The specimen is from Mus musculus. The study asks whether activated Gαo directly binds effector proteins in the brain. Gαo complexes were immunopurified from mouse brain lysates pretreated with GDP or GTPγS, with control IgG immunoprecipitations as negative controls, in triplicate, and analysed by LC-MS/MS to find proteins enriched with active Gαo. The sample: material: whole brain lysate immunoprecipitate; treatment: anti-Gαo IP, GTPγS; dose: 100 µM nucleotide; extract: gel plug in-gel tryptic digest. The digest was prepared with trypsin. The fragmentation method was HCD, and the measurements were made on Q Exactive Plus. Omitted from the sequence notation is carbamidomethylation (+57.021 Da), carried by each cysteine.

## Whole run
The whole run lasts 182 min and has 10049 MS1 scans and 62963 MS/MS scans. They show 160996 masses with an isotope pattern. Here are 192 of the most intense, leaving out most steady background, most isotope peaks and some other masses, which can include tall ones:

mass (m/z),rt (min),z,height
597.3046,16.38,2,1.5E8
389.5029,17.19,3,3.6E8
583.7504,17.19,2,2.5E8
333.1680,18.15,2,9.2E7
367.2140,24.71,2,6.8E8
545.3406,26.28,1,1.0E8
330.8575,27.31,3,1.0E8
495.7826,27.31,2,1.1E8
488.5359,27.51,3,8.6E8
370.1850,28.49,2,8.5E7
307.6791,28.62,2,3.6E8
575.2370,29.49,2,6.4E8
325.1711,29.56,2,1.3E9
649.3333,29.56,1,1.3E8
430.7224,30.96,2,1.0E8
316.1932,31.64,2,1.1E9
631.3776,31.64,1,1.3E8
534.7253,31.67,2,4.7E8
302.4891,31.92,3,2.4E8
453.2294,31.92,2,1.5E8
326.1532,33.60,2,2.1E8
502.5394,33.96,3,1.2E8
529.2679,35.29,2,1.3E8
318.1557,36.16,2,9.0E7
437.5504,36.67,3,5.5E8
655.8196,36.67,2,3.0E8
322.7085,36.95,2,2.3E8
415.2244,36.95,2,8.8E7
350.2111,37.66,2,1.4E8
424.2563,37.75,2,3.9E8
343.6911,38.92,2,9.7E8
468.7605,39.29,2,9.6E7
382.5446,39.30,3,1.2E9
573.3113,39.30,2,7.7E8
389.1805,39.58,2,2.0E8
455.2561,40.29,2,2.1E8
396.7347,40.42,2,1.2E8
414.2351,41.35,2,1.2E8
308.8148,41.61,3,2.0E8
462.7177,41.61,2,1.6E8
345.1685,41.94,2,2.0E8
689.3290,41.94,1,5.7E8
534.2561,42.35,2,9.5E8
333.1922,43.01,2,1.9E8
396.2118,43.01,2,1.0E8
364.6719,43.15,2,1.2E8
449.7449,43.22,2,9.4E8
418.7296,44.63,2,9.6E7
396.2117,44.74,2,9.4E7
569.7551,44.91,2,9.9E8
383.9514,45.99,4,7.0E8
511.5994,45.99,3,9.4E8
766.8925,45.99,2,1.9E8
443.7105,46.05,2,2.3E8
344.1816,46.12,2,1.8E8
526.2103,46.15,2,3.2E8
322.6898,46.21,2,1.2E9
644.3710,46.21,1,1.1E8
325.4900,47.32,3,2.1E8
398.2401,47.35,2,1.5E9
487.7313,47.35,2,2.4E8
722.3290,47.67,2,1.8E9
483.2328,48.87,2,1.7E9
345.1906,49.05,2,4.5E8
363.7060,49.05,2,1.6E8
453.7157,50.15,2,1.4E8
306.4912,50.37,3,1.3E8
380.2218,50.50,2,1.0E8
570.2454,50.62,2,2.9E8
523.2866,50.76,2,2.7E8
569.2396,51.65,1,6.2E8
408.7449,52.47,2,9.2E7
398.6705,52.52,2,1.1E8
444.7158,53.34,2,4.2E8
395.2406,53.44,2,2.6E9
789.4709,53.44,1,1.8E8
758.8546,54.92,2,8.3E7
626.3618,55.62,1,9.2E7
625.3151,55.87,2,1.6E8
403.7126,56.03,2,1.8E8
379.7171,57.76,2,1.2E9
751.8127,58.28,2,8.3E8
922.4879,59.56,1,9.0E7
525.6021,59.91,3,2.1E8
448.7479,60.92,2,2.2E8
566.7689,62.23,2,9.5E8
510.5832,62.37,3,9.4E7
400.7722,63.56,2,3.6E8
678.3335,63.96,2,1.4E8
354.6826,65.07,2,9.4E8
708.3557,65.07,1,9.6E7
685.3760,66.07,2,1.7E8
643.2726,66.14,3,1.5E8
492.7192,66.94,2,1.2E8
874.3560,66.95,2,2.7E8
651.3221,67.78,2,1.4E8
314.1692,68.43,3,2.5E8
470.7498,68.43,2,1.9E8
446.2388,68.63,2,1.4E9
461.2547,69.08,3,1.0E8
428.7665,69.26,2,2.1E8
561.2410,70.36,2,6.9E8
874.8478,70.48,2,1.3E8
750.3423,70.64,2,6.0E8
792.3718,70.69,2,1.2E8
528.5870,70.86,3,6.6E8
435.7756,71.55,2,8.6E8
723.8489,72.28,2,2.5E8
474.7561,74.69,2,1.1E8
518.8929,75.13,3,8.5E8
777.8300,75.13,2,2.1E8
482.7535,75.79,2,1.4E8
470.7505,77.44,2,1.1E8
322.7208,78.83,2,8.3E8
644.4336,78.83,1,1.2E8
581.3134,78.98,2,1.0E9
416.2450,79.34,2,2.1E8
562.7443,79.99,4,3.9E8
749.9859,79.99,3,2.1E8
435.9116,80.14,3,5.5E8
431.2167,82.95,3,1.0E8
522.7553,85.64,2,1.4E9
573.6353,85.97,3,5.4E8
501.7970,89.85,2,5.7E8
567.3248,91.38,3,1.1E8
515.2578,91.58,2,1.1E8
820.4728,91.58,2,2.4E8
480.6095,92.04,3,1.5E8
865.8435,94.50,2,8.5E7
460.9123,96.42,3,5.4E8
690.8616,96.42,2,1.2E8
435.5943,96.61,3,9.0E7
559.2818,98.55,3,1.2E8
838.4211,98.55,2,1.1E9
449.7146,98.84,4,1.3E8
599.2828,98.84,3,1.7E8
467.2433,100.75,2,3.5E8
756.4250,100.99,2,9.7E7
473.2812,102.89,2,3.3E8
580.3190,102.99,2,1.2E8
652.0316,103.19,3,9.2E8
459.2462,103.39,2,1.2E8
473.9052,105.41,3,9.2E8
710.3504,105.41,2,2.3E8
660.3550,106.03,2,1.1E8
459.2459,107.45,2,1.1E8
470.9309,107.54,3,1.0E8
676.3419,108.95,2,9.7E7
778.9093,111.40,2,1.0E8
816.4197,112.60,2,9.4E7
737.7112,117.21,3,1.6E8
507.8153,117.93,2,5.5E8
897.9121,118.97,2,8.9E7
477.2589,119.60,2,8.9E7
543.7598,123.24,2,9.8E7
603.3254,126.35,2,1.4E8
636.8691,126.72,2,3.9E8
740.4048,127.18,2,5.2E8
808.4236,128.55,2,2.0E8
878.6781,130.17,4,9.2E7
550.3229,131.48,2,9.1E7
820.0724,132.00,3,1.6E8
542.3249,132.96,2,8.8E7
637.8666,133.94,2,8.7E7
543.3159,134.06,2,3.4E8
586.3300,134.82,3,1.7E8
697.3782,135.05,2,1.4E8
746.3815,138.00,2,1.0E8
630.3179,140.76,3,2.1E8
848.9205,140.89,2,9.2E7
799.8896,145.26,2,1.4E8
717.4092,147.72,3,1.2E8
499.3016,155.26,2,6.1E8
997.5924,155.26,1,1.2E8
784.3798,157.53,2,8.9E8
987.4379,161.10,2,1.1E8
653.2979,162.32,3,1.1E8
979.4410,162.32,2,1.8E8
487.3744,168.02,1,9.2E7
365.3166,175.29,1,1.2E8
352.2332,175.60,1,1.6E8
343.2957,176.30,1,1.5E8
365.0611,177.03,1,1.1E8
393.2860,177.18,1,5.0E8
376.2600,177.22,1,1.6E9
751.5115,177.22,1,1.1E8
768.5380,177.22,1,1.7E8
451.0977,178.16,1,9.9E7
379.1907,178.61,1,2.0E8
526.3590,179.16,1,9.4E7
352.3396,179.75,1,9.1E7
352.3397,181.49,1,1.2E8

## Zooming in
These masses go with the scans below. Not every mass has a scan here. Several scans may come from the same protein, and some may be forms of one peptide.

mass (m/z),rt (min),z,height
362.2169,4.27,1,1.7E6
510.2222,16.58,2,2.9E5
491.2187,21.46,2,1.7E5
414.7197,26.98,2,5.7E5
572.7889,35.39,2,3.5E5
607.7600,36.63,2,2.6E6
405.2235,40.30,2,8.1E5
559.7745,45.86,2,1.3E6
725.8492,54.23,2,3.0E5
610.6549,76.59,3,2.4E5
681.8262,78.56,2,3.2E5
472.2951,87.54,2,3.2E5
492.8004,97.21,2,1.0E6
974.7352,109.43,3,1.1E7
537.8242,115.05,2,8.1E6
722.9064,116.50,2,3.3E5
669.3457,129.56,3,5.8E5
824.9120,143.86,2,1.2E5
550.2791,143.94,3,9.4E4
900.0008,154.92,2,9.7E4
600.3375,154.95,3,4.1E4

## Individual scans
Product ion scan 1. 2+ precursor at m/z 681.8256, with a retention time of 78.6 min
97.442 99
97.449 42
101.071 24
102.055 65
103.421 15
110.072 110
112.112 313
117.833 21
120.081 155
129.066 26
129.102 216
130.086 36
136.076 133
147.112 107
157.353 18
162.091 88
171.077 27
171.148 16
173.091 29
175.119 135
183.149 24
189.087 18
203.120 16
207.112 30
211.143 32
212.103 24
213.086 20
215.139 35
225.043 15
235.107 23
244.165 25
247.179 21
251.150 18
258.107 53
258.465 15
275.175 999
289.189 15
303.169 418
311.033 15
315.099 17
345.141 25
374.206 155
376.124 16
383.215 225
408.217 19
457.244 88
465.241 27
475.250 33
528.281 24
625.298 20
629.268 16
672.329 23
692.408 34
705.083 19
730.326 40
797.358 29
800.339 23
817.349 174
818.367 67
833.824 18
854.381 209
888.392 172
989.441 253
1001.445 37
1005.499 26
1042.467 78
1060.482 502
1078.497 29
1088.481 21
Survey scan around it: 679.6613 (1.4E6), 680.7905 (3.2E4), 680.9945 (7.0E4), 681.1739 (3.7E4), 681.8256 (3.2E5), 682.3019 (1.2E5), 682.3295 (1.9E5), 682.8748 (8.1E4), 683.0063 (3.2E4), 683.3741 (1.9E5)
Rank 1: [+26.0157]-YLATASTMDHAR 80%
Protein: Isoform 4 of Myelin basic protein (Mbp, P04370-4) (or a close relative), if the peptide is right
Fragment assignments: H immonium = 110.072 | Y immonium = 136.076 | a1+ = 162.091 | internal-ST-H2O = 171.077 | internal-AT = 173.091 | y1+ = 175.119 | internal-ST = 189.087 | a2+ = 275.175 | b2+ = 303.169 | b3+ = 374.206 | y3+ = 383.215 | b4-H2O+ = 457.244 | b4+ = 475.250 | b5-H2O+ = 528.281 | y6+ = 730.326 | y7-NH3+ = 800.339 | y7+ = 817.349 | y8+ = 888.392 | y9+ = 989.441 | y10-H2O+ = 1042.467 | y10+ = 1060.482

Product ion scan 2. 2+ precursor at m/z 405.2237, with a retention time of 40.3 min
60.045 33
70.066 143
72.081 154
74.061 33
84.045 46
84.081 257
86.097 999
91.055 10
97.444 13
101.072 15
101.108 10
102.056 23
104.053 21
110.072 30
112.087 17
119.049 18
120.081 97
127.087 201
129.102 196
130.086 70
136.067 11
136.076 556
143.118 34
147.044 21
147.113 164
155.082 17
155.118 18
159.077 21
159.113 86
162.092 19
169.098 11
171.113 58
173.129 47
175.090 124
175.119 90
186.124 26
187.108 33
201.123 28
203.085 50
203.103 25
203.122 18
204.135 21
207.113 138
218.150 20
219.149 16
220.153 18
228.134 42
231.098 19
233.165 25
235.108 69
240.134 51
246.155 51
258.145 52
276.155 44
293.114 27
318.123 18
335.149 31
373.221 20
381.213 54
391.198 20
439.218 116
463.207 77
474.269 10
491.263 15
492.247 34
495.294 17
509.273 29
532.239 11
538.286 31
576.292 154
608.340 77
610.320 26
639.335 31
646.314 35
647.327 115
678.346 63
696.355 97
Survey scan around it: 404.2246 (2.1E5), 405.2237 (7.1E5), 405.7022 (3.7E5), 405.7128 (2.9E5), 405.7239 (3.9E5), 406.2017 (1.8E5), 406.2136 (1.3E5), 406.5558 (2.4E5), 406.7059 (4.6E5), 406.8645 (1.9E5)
Rank 1: LGTVYEK 99%
Protein: Heat shock 70 kDa protein 4L (Hspa4l, P48722)
Fragment assignments: V immonium = 72.081 | T immonium = 74.061 | E-H2O immonium = 84.045 | K-NH3 immonium = 84.081 | L/I immonium = 86.097 | K immonium = 101.108 | E immonium = 102.056 | y1-H2O+ = 129.102 | y1-NH3+ = 130.086 | Y immonium = 136.076 | a2+ = 143.118 | y1+ = 147.113 | internal-GT = 159.077 | b2+ = 171.113 | internal-TV-CO = 173.129 | internal-TV = 201.123 | y2-H2O+ = 258.145 | y2+ = 276.155 | internal-YE = 293.114 | y3+ = 439.218 | y4+ = 538.286 | y5+ = 639.335 | y6-H2O+ = 678.346 | y6+ = 696.355

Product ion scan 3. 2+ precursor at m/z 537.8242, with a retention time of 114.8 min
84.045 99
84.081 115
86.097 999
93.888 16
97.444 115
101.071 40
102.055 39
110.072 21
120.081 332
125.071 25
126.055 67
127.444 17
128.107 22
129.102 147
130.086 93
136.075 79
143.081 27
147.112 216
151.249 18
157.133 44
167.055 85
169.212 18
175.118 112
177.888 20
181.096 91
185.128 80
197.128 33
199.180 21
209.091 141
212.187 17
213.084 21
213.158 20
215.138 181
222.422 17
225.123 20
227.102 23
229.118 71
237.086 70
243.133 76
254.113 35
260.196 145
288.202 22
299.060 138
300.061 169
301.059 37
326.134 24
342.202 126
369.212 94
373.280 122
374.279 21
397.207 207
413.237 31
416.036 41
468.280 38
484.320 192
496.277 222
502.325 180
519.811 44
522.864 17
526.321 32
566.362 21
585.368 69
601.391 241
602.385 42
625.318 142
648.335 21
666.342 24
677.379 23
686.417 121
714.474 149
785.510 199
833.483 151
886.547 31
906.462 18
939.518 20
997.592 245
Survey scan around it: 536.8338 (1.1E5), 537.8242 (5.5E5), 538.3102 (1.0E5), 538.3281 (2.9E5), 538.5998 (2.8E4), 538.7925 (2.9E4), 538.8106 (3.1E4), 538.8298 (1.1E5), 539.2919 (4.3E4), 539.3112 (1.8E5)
Rank 1: unknown

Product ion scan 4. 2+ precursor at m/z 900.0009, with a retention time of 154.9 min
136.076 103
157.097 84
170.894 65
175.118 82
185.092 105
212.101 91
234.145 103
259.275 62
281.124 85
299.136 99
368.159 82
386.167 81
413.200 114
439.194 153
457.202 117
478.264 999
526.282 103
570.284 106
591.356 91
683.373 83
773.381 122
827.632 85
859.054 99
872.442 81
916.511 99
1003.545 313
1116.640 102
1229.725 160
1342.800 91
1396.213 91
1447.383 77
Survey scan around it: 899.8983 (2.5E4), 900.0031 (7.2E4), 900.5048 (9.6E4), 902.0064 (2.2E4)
Rank 1: SPNSAILLSPVEIPFSK 99%
Protein: Syntabulin (Sybu, Q8BHS8)
Fragment assignments: a2+ = 157.097 | b2+ = 185.092 | internal-PN = 212.101 | y2+ = 234.145 | b3-H2O+ = 281.124 | b3+ = 299.136 | b4-H2O+ = 368.159 | b4+ = 386.167 | internal-SPVE = 413.200 | b5-H2O+ = 439.194 | b5+ = 457.202 | y4+ = 478.264 | b6+ = 570.284 | y5+ = 591.356 | b7+ = 683.373 | y8+ = 916.511 | y9+ = 1003.545 | y10+ = 1116.640 | y11+ = 1229.725 | y12+ = 1342.800

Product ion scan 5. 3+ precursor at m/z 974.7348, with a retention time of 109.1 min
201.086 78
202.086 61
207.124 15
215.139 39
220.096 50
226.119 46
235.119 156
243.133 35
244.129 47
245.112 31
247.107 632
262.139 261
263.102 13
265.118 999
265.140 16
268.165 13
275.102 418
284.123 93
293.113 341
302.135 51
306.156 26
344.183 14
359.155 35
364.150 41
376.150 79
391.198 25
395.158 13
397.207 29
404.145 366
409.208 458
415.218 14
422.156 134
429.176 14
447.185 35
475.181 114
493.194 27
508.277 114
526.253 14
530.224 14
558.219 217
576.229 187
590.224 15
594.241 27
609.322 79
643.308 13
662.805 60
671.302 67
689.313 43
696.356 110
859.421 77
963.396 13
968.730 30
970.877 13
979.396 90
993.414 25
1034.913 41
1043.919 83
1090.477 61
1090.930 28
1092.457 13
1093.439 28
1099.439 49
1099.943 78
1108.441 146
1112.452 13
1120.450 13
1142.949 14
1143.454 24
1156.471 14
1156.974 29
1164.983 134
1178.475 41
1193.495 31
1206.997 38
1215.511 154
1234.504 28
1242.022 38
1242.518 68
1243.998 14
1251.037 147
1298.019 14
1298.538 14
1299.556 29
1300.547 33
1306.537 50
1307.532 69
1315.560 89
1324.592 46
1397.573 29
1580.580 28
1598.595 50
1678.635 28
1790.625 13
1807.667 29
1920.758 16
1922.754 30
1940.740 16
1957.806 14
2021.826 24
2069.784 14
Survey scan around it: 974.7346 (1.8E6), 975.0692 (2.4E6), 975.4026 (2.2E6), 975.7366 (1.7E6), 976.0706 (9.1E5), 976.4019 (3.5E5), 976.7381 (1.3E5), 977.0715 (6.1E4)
Rank 1: unidentified

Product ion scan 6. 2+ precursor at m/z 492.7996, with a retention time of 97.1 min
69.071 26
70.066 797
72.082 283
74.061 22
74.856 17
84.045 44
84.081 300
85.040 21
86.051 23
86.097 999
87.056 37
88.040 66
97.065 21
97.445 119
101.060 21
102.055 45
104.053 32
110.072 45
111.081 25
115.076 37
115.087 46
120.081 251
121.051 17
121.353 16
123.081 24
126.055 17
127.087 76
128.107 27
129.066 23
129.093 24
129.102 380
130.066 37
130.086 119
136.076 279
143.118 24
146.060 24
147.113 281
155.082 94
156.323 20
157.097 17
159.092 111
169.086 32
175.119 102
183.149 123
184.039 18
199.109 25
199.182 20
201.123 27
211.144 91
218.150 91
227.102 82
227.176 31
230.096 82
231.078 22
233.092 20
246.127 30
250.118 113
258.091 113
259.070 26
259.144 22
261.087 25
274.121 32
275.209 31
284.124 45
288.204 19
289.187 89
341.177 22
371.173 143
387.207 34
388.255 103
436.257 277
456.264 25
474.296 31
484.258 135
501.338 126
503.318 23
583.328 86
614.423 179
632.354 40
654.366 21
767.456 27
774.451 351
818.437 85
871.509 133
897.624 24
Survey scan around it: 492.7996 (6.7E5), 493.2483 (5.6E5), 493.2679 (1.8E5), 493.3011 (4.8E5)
Rank 1: IPCLIVAAK 99%
Protein: Mitochondrial Rho GTPase 1 (Rhot1, Q8BG51)
Fragment assignments: P immonium = 70.066 | V immonium = 72.082 | K-NH3 immonium = 84.081 | L/I immonium = 86.097 | y1-H2O+ = 129.102 | y1-NH3+ = 130.086 | y1+ = 147.113 | a2+ = 183.149 | internal-LI-CO = 199.182 | y2-NH3+ = 201.123 | b2+ = 211.144 | y2+ = 218.150 | internal-LI = 227.176 | internal-PC-CO = 230.096 | internal-CL-CO = 246.127 | internal-PC = 258.091 | internal-CL = 274.121 | y3+ = 289.187 | b3+ = 371.173 | internal-CLI = 387.207 | y4+ = 388.255 | y8++ = 436.257 | a4+ = 456.264 | b4+ = 484.258 | y5+ = 501.338 | internal-PCLIV = 583.328 | y6+ = 614.423 | internal-PCLIVA = 654.366 | b7+ = 767.456 | y7+ = 774.451 | y8+ = 871.509

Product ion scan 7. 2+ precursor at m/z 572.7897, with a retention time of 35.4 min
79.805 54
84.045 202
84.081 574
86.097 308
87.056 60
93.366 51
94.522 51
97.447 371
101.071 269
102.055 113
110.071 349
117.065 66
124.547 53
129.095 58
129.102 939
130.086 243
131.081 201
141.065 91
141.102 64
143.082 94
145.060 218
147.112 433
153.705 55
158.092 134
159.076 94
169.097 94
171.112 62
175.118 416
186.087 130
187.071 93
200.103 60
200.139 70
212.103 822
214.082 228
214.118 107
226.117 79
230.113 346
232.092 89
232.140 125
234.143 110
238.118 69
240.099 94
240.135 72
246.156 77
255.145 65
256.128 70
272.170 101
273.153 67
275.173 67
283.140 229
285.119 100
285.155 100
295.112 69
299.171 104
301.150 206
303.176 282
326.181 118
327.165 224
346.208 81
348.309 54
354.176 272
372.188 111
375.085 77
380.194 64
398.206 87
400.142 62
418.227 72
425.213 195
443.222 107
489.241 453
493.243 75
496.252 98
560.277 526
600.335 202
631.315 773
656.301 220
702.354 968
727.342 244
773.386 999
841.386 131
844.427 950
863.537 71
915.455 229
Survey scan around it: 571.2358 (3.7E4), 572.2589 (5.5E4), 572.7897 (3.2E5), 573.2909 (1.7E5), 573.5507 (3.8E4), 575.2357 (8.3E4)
Rank 1: GTAAAAAAAGEGAR 99%
Protein: Magnesium transporter NIPA1 (Nipa1, Q8BHK1)
Fragment assignments: E-H2O immonium = 84.045 | E immonium = 102.055 | a2+ = 131.081 | b2-H2O+ = 141.065 | internal-AA = 143.082 | y1-NH3+ = 158.092 | b2+ = 159.076 | y1+ = 175.118 | internal-GE = 187.071 | internal-AAG = 200.103 | b3-H2O+ = 212.103 | internal-AAA = 214.118 | b3+ = 230.113 | y2+ = 246.156 | a4+ = 273.153 | b4-H2O+ = 283.140 | internal-AAAA = 285.155 | b4+ = 301.150 | y3+ = 303.176 | b5-H2O+ = 354.176 | b5+ = 372.188 | b6-H2O+ = 425.213 | b6+ = 443.222 | y5+ = 489.241 | b7-H2O+ = 496.252 | y6+ = 560.277 | y7+ = 631.315 | y8+ = 702.354 | y9+ = 773.386 | y10+ = 844.427 | y11+ = 915.455

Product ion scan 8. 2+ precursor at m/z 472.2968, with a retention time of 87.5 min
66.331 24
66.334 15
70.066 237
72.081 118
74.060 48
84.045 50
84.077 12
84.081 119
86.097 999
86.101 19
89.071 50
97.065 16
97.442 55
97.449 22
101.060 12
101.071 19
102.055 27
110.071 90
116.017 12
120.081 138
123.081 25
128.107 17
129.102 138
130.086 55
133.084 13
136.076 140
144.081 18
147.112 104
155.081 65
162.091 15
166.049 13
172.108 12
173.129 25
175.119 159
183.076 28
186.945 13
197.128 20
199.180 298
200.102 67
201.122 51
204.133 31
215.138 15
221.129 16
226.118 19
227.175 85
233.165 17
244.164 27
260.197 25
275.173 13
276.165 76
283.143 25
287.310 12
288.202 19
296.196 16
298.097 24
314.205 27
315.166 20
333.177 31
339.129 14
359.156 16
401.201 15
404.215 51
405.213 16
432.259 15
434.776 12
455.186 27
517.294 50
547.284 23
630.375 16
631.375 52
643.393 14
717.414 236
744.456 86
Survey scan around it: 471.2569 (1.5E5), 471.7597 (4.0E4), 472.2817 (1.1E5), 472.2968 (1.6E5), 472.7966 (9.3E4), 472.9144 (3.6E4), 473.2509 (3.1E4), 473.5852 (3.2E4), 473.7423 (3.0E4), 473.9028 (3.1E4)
Rank 1: IISIIAEGK 99%
Protein: Ran-binding protein 6 (Ranbp6, Q8BIV3)
Fragment assignments: E-H2O immonium = 84.045 | K-NH3 immonium = 84.081 | L/I immonium = 86.097 | E immonium = 102.055 | y1-H2O+ = 129.102 | y1-NH3+ = 130.086 | y1+ = 147.112 | internal-IS-CO = 173.129 | a2+ = 199.180 | internal-IS = 201.122 | y2+ = 204.133 | b2+ = 227.175 | b3-H2O+ = 296.196 | b3+ = 314.205 | y3-H2O+ = 315.166 | y3+ = 333.177 | y4+ = 404.215 | y5+ = 517.294 | y6+ = 630.375 | y7+ = 717.414

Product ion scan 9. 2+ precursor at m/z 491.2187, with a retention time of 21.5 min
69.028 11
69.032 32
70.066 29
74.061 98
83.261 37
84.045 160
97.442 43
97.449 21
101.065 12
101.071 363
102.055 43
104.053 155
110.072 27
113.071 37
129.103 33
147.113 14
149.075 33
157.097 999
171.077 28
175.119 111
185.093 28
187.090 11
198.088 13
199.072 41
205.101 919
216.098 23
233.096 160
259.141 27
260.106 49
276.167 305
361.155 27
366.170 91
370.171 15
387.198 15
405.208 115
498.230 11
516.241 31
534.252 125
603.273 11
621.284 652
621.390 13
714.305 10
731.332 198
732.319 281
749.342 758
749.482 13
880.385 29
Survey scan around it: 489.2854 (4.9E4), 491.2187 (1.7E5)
Rank 1: TMQSEETR 99%
Protein: Calcium/calmodulin-dependent protein kinase type II subunit delta (Camk2d, Q6PHZ2)
Fragment assignments: a1+ = 74.061 | E-H2O immonium = 84.045 | Q immonium = 101.071 | E immonium = 102.055 | M immonium = 104.053 | y1+ = 175.119 | internal-QS-H2O = 198.088 | a2+ = 205.101 | internal-QS = 216.098 | b2+ = 233.096 | y2-NH3+ = 259.141 | internal-MQ = 260.106 | y2+ = 276.167 | b3+ = 361.155 | y6-H2O++ = 366.170 | y3-H2O+ = 387.198 | y3+ = 405.208 | y4-H2O+ = 516.241 | y4+ = 534.252 | y5-H2O+ = 603.273 | y5+ = 621.284 | y6-H2O+ = 731.332 | y6-NH3+ = 732.319 | y6+ = 749.342 | y7+ = 880.385

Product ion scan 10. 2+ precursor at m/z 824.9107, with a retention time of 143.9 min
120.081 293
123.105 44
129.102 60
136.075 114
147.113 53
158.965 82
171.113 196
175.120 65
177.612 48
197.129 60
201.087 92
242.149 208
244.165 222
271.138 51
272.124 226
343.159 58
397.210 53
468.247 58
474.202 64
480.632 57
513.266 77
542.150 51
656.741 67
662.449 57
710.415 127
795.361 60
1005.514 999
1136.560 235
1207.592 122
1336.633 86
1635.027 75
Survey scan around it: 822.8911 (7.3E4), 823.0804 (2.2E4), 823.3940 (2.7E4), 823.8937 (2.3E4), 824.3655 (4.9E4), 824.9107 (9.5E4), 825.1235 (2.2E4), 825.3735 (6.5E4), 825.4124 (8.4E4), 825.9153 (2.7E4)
Rank 1: VAAAEAMPFLLECAR 99%
Protein: Ran-binding protein 6 (Ranbp6, Q8BIV3)
Fragment assignments: F immonium = 120.081 | b2+ = 171.113 | y1+ = 175.120 | internal-AE = 201.087 | b3+ = 242.149 | internal-AAE = 272.124 | internal-AAAE = 343.159 | internal-LECA = 474.202 | b6+ = 513.266 | y8+ = 1005.514 | y9+ = 1136.560 | y10+ = 1207.592 | y11+ = 1336.633

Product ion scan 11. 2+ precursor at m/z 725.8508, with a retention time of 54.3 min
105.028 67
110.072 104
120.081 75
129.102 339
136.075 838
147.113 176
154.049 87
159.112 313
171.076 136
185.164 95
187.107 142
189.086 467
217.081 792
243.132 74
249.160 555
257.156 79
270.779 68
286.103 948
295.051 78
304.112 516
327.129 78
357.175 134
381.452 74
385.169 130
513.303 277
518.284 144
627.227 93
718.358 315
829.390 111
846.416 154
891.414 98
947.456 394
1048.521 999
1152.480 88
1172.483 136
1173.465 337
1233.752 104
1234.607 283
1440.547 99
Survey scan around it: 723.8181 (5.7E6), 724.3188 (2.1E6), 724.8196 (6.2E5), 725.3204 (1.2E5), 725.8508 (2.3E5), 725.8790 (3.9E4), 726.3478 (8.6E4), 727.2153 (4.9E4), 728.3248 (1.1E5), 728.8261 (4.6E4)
Rank 1: SESVTTQAELEEK 99%
Protein: Magnesium transporter NIPA1 (Nipa1, Q8BHK1)
Fragment assignments: y1-H2O+ = 129.102 | y1+ = 147.113 | internal-SV-CO = 159.112 | internal-SV = 187.107 | a2+ = 189.086 | b2+ = 217.081 | internal-EL = 243.132 | b3-H2O+ = 286.103 | b3+ = 304.112 | b4-H2O+ = 385.169 | y4+ = 518.284 | y6+ = 718.358 | y7-NH3+ = 829.390 | y7+ = 846.416 | y8+ = 947.456 | y9+ = 1048.521 | y11+ = 1234.607

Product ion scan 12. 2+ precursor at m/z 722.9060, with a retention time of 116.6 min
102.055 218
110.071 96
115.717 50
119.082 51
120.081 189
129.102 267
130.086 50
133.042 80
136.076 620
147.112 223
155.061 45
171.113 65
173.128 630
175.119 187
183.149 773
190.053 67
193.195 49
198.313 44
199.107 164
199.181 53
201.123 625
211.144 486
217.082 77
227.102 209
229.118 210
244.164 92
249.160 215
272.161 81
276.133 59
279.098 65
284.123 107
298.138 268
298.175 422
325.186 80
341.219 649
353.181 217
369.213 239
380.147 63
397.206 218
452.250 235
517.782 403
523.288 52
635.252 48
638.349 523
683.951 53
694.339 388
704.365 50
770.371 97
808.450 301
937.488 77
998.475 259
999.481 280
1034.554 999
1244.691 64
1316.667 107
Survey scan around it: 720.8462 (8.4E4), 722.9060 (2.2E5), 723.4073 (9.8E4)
Rank 1: SLPLPEGLPAEPPK 99%
Protein: Proline-rich transmembrane protein 3 (Prrt3, Q6PE13)
Fragment assignments: E immonium = 102.055 | y1-H2O+ = 129.102 | y1-NH3+ = 130.086 | y1+ = 147.112 | internal-GL = 171.113 | a2+ = 173.128 | internal-LP-CO = 183.149 | internal-PE-CO = 199.107 | b2+ = 201.123 | internal-LP = 211.144 | internal-PE = 227.102 | y2+ = 244.164 | internal-PEG = 284.123 | internal-PAE = 298.138 | b3+ = 298.175 | y3+ = 341.219 | internal-LPEG = 397.206 | y4-H2O+ = 452.250 | y10++ = 517.782 | y5-H2O+ = 523.288 | y6+ = 638.349 | y8+ = 808.450 | y9+ = 937.488 | y10+ = 1034.554 | y12+ = 1244.691

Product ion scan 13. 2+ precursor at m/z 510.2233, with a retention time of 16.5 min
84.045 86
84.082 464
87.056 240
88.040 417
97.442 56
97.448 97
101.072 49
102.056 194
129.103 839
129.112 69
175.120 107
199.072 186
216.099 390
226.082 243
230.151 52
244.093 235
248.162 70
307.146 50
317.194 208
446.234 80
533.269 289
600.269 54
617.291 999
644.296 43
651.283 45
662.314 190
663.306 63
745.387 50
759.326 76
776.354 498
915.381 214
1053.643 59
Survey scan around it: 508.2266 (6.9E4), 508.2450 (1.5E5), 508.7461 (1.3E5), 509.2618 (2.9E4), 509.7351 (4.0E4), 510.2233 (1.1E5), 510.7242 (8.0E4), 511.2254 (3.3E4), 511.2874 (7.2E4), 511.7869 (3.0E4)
Rank 1: NENESEAAR 99%
Protein: Vacuolar protein sorting-associated protein 4A (Vps4a, Q8VEJ9)
Fragment assignments: E-H2O immonium = 84.045 | a1+ = 87.056 | E immonium = 102.056 | y1+ = 175.120 | a2+ = 216.099 | b2-H2O+ = 226.082 | b2+ = 244.093 | y3+ = 317.194 | y4+ = 446.234 | y5+ = 533.269 | y6-H2O+ = 644.296 | y6+ = 662.314 | y7-NH3+ = 759.326 | y7+ = 776.354

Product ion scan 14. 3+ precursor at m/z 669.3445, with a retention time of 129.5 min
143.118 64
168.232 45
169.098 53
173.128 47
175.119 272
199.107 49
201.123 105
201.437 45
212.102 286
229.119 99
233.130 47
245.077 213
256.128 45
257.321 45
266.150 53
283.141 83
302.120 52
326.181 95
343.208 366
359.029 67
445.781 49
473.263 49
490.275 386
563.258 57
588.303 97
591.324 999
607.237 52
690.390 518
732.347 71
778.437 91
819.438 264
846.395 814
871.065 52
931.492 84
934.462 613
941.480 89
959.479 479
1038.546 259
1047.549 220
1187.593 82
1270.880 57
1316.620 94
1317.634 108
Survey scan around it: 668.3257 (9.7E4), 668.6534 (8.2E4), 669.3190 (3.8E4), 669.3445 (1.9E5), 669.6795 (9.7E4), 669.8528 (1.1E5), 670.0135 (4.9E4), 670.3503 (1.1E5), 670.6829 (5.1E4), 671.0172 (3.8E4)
Rank 1: KGSISDGSNILDEVTFPAR 99%
Protein: Membrane protein MLC1 (Mlc1, Q8VHK5)
Fragment assignments: b2-NH3+ = 169.098 | internal-SI-CO = 173.128 | y1+ = 175.119 | internal-SI = 201.123 | internal-LD = 229.119 | internal-DE = 245.077 | b3-NH3+ = 256.128 | y3-NH3+ = 326.181 | y3+ = 343.208 | b5+ = 473.263 | y4+ = 490.275 | b6+ = 588.303 | y5+ = 591.324 | y6+ = 690.390 | b8+ = 732.347 | y7+ = 819.438 | b9+ = 846.395 | y8+ = 934.462 | b10-H2O+ = 941.480 | b10+ = 959.479 | y9+ = 1047.549 | b12+ = 1187.593 | b13+ = 1316.620 | b13+ M+1 = 1317.634

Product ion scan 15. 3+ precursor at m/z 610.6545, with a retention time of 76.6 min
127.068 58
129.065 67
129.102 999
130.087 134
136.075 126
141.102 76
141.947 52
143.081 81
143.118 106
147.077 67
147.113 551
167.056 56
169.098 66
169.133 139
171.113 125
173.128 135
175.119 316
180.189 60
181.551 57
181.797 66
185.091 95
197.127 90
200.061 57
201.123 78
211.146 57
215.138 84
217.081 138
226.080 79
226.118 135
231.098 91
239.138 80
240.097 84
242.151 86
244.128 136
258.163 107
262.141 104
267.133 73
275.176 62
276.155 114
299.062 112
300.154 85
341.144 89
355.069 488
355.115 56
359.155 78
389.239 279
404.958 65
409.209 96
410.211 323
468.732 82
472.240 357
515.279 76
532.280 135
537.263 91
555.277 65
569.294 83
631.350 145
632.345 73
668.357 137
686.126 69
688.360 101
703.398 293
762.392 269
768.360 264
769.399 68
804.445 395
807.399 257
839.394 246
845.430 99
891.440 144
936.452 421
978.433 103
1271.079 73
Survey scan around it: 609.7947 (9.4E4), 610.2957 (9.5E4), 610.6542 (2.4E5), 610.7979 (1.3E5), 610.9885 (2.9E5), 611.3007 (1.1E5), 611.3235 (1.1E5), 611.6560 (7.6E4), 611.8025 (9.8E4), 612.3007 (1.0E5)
Rank 1: DDKIPVTEQTSQVIEK 98%
Protein: Endoplasmic reticulum junction formation protein lunapark (Lnpk, Q7TQ95)
Fragment assignments: y1-H2O+ = 129.102 | y1-NH3+ = 130.087 | y1+ = 147.113 | y2+ = 276.155 | b3-H2O+ = 341.144 | b3+ = 359.155 | y3+ = 389.239 | b4+ = 472.240 | b10-H2O++ = 555.277 | b5+ = 569.294 | b6+ = 668.357 | y6+ = 703.398 | y7+ = 804.445

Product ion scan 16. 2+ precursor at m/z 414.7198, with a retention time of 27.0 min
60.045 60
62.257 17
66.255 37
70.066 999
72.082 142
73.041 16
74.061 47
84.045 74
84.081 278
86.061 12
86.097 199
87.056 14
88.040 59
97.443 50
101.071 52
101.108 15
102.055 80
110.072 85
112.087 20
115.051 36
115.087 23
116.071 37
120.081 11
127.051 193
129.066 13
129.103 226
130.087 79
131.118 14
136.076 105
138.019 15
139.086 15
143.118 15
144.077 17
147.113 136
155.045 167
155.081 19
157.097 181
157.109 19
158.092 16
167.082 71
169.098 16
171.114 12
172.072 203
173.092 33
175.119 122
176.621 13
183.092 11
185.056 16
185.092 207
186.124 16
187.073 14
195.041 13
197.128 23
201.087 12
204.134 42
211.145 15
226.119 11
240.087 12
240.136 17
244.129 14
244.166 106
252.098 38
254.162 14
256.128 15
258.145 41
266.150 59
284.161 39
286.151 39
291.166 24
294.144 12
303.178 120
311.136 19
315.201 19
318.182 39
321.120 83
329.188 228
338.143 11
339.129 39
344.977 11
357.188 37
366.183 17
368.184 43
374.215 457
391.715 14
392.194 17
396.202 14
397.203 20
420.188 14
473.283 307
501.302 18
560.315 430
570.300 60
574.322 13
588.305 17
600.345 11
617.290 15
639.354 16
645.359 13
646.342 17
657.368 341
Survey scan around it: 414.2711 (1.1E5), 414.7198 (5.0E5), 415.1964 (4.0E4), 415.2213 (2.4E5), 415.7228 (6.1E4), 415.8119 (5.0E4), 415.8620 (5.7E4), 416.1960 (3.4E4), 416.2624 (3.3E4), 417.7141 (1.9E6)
Rank 1: GNPSVAGAR 99%
Protein: MAP6 domain-containing protein 1 (Map6d1, Q14BB9)
Fragment assignments: S immonium = 60.045 | P immonium = 70.066 | V immonium = 72.082 | N immonium = 87.056 | internal-AG-CO = 101.071 | R-NH3 immonium = 112.087 | internal-AG = 129.066 | internal-VA-CO = 143.118 | a2+ = 144.077 | b2-NH3+ = 155.045 | internal-PS-CO = 157.097 | y1-H2O+ = 157.109 | y1-NH3+ = 158.092 | internal-PS-H2O = 167.082 | internal-VA = 171.114 | b2+ = 172.072 | y1+ = 175.119 | internal-PS = 185.092 | internal-SVA-H2O = 240.136 | b3-NH3+ = 252.098 | internal-SVA = 258.145 | internal-PSV-H2O = 266.150 | internal-PSV = 284.161 | y3-NH3+ = 286.151 | y3+ = 303.178 | y7++ = 329.188 | b4-H2O+ = 338.143 | b4-NH3+ = 339.129 | y4-NH3+ = 357.188 | y4+ = 374.215 | y5+ = 473.283 | y6+ = 560.315 | y7-H2O+ = 639.354 | y7+ = 657.368

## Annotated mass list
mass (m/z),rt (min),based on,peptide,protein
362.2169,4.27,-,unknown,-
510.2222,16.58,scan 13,NENESEAAR,Vps4a
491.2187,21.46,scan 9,TMQSEETR,Camk2d
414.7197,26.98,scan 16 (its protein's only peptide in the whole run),GNPSVAGAR,Map6d1 (rests on one peptide)
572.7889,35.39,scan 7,GTAAAAAAAGEGAR,Nipa1
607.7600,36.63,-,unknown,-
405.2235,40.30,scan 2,LGTVYEK,Hspa4l
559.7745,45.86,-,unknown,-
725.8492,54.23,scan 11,SESVTTQAELEEK,Nipa1
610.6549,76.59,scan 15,DDKIPVTEQTSQVIEK,Lnpk
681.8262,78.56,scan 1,[+26.0157]-YLATASTMDHAR (uncertain),"Mbp (or a close relative), if the peptide is right"
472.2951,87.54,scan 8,IISIIAEGK,Ranbp6
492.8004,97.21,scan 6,IPCLIVAAK,Rhot1
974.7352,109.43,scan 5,unknown,-
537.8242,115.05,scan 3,unknown,-
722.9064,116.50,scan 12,SLPLPEGLPAEPPK,Prrt3
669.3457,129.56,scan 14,KGSISDGSNILDEVTFPAR,Mlc1
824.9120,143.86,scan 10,VAAAEAMPFLLECAR,Ranbp6
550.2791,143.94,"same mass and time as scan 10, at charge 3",VAAAEAMPFLLECAR,Ranbp6
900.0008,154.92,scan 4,SPNSAILLSPVEIPFSK,Sybu
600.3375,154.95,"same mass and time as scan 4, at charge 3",SPNSAILLSPVEIPFSK,Sybu

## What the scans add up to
- Scans 7 and 11: 2 peptides of Magnesium transporter NIPA1 (Nipa1, Q8BHK1). These scans cover residues 2-15 and 137-149 of its 323 residues.
- Scans 8 and 10: 2 peptides of Ran-binding protein 6 (Ranbp6, Q8BIV3). These scans cover residues 729-743 and 1046-1054 of its 1105 residues.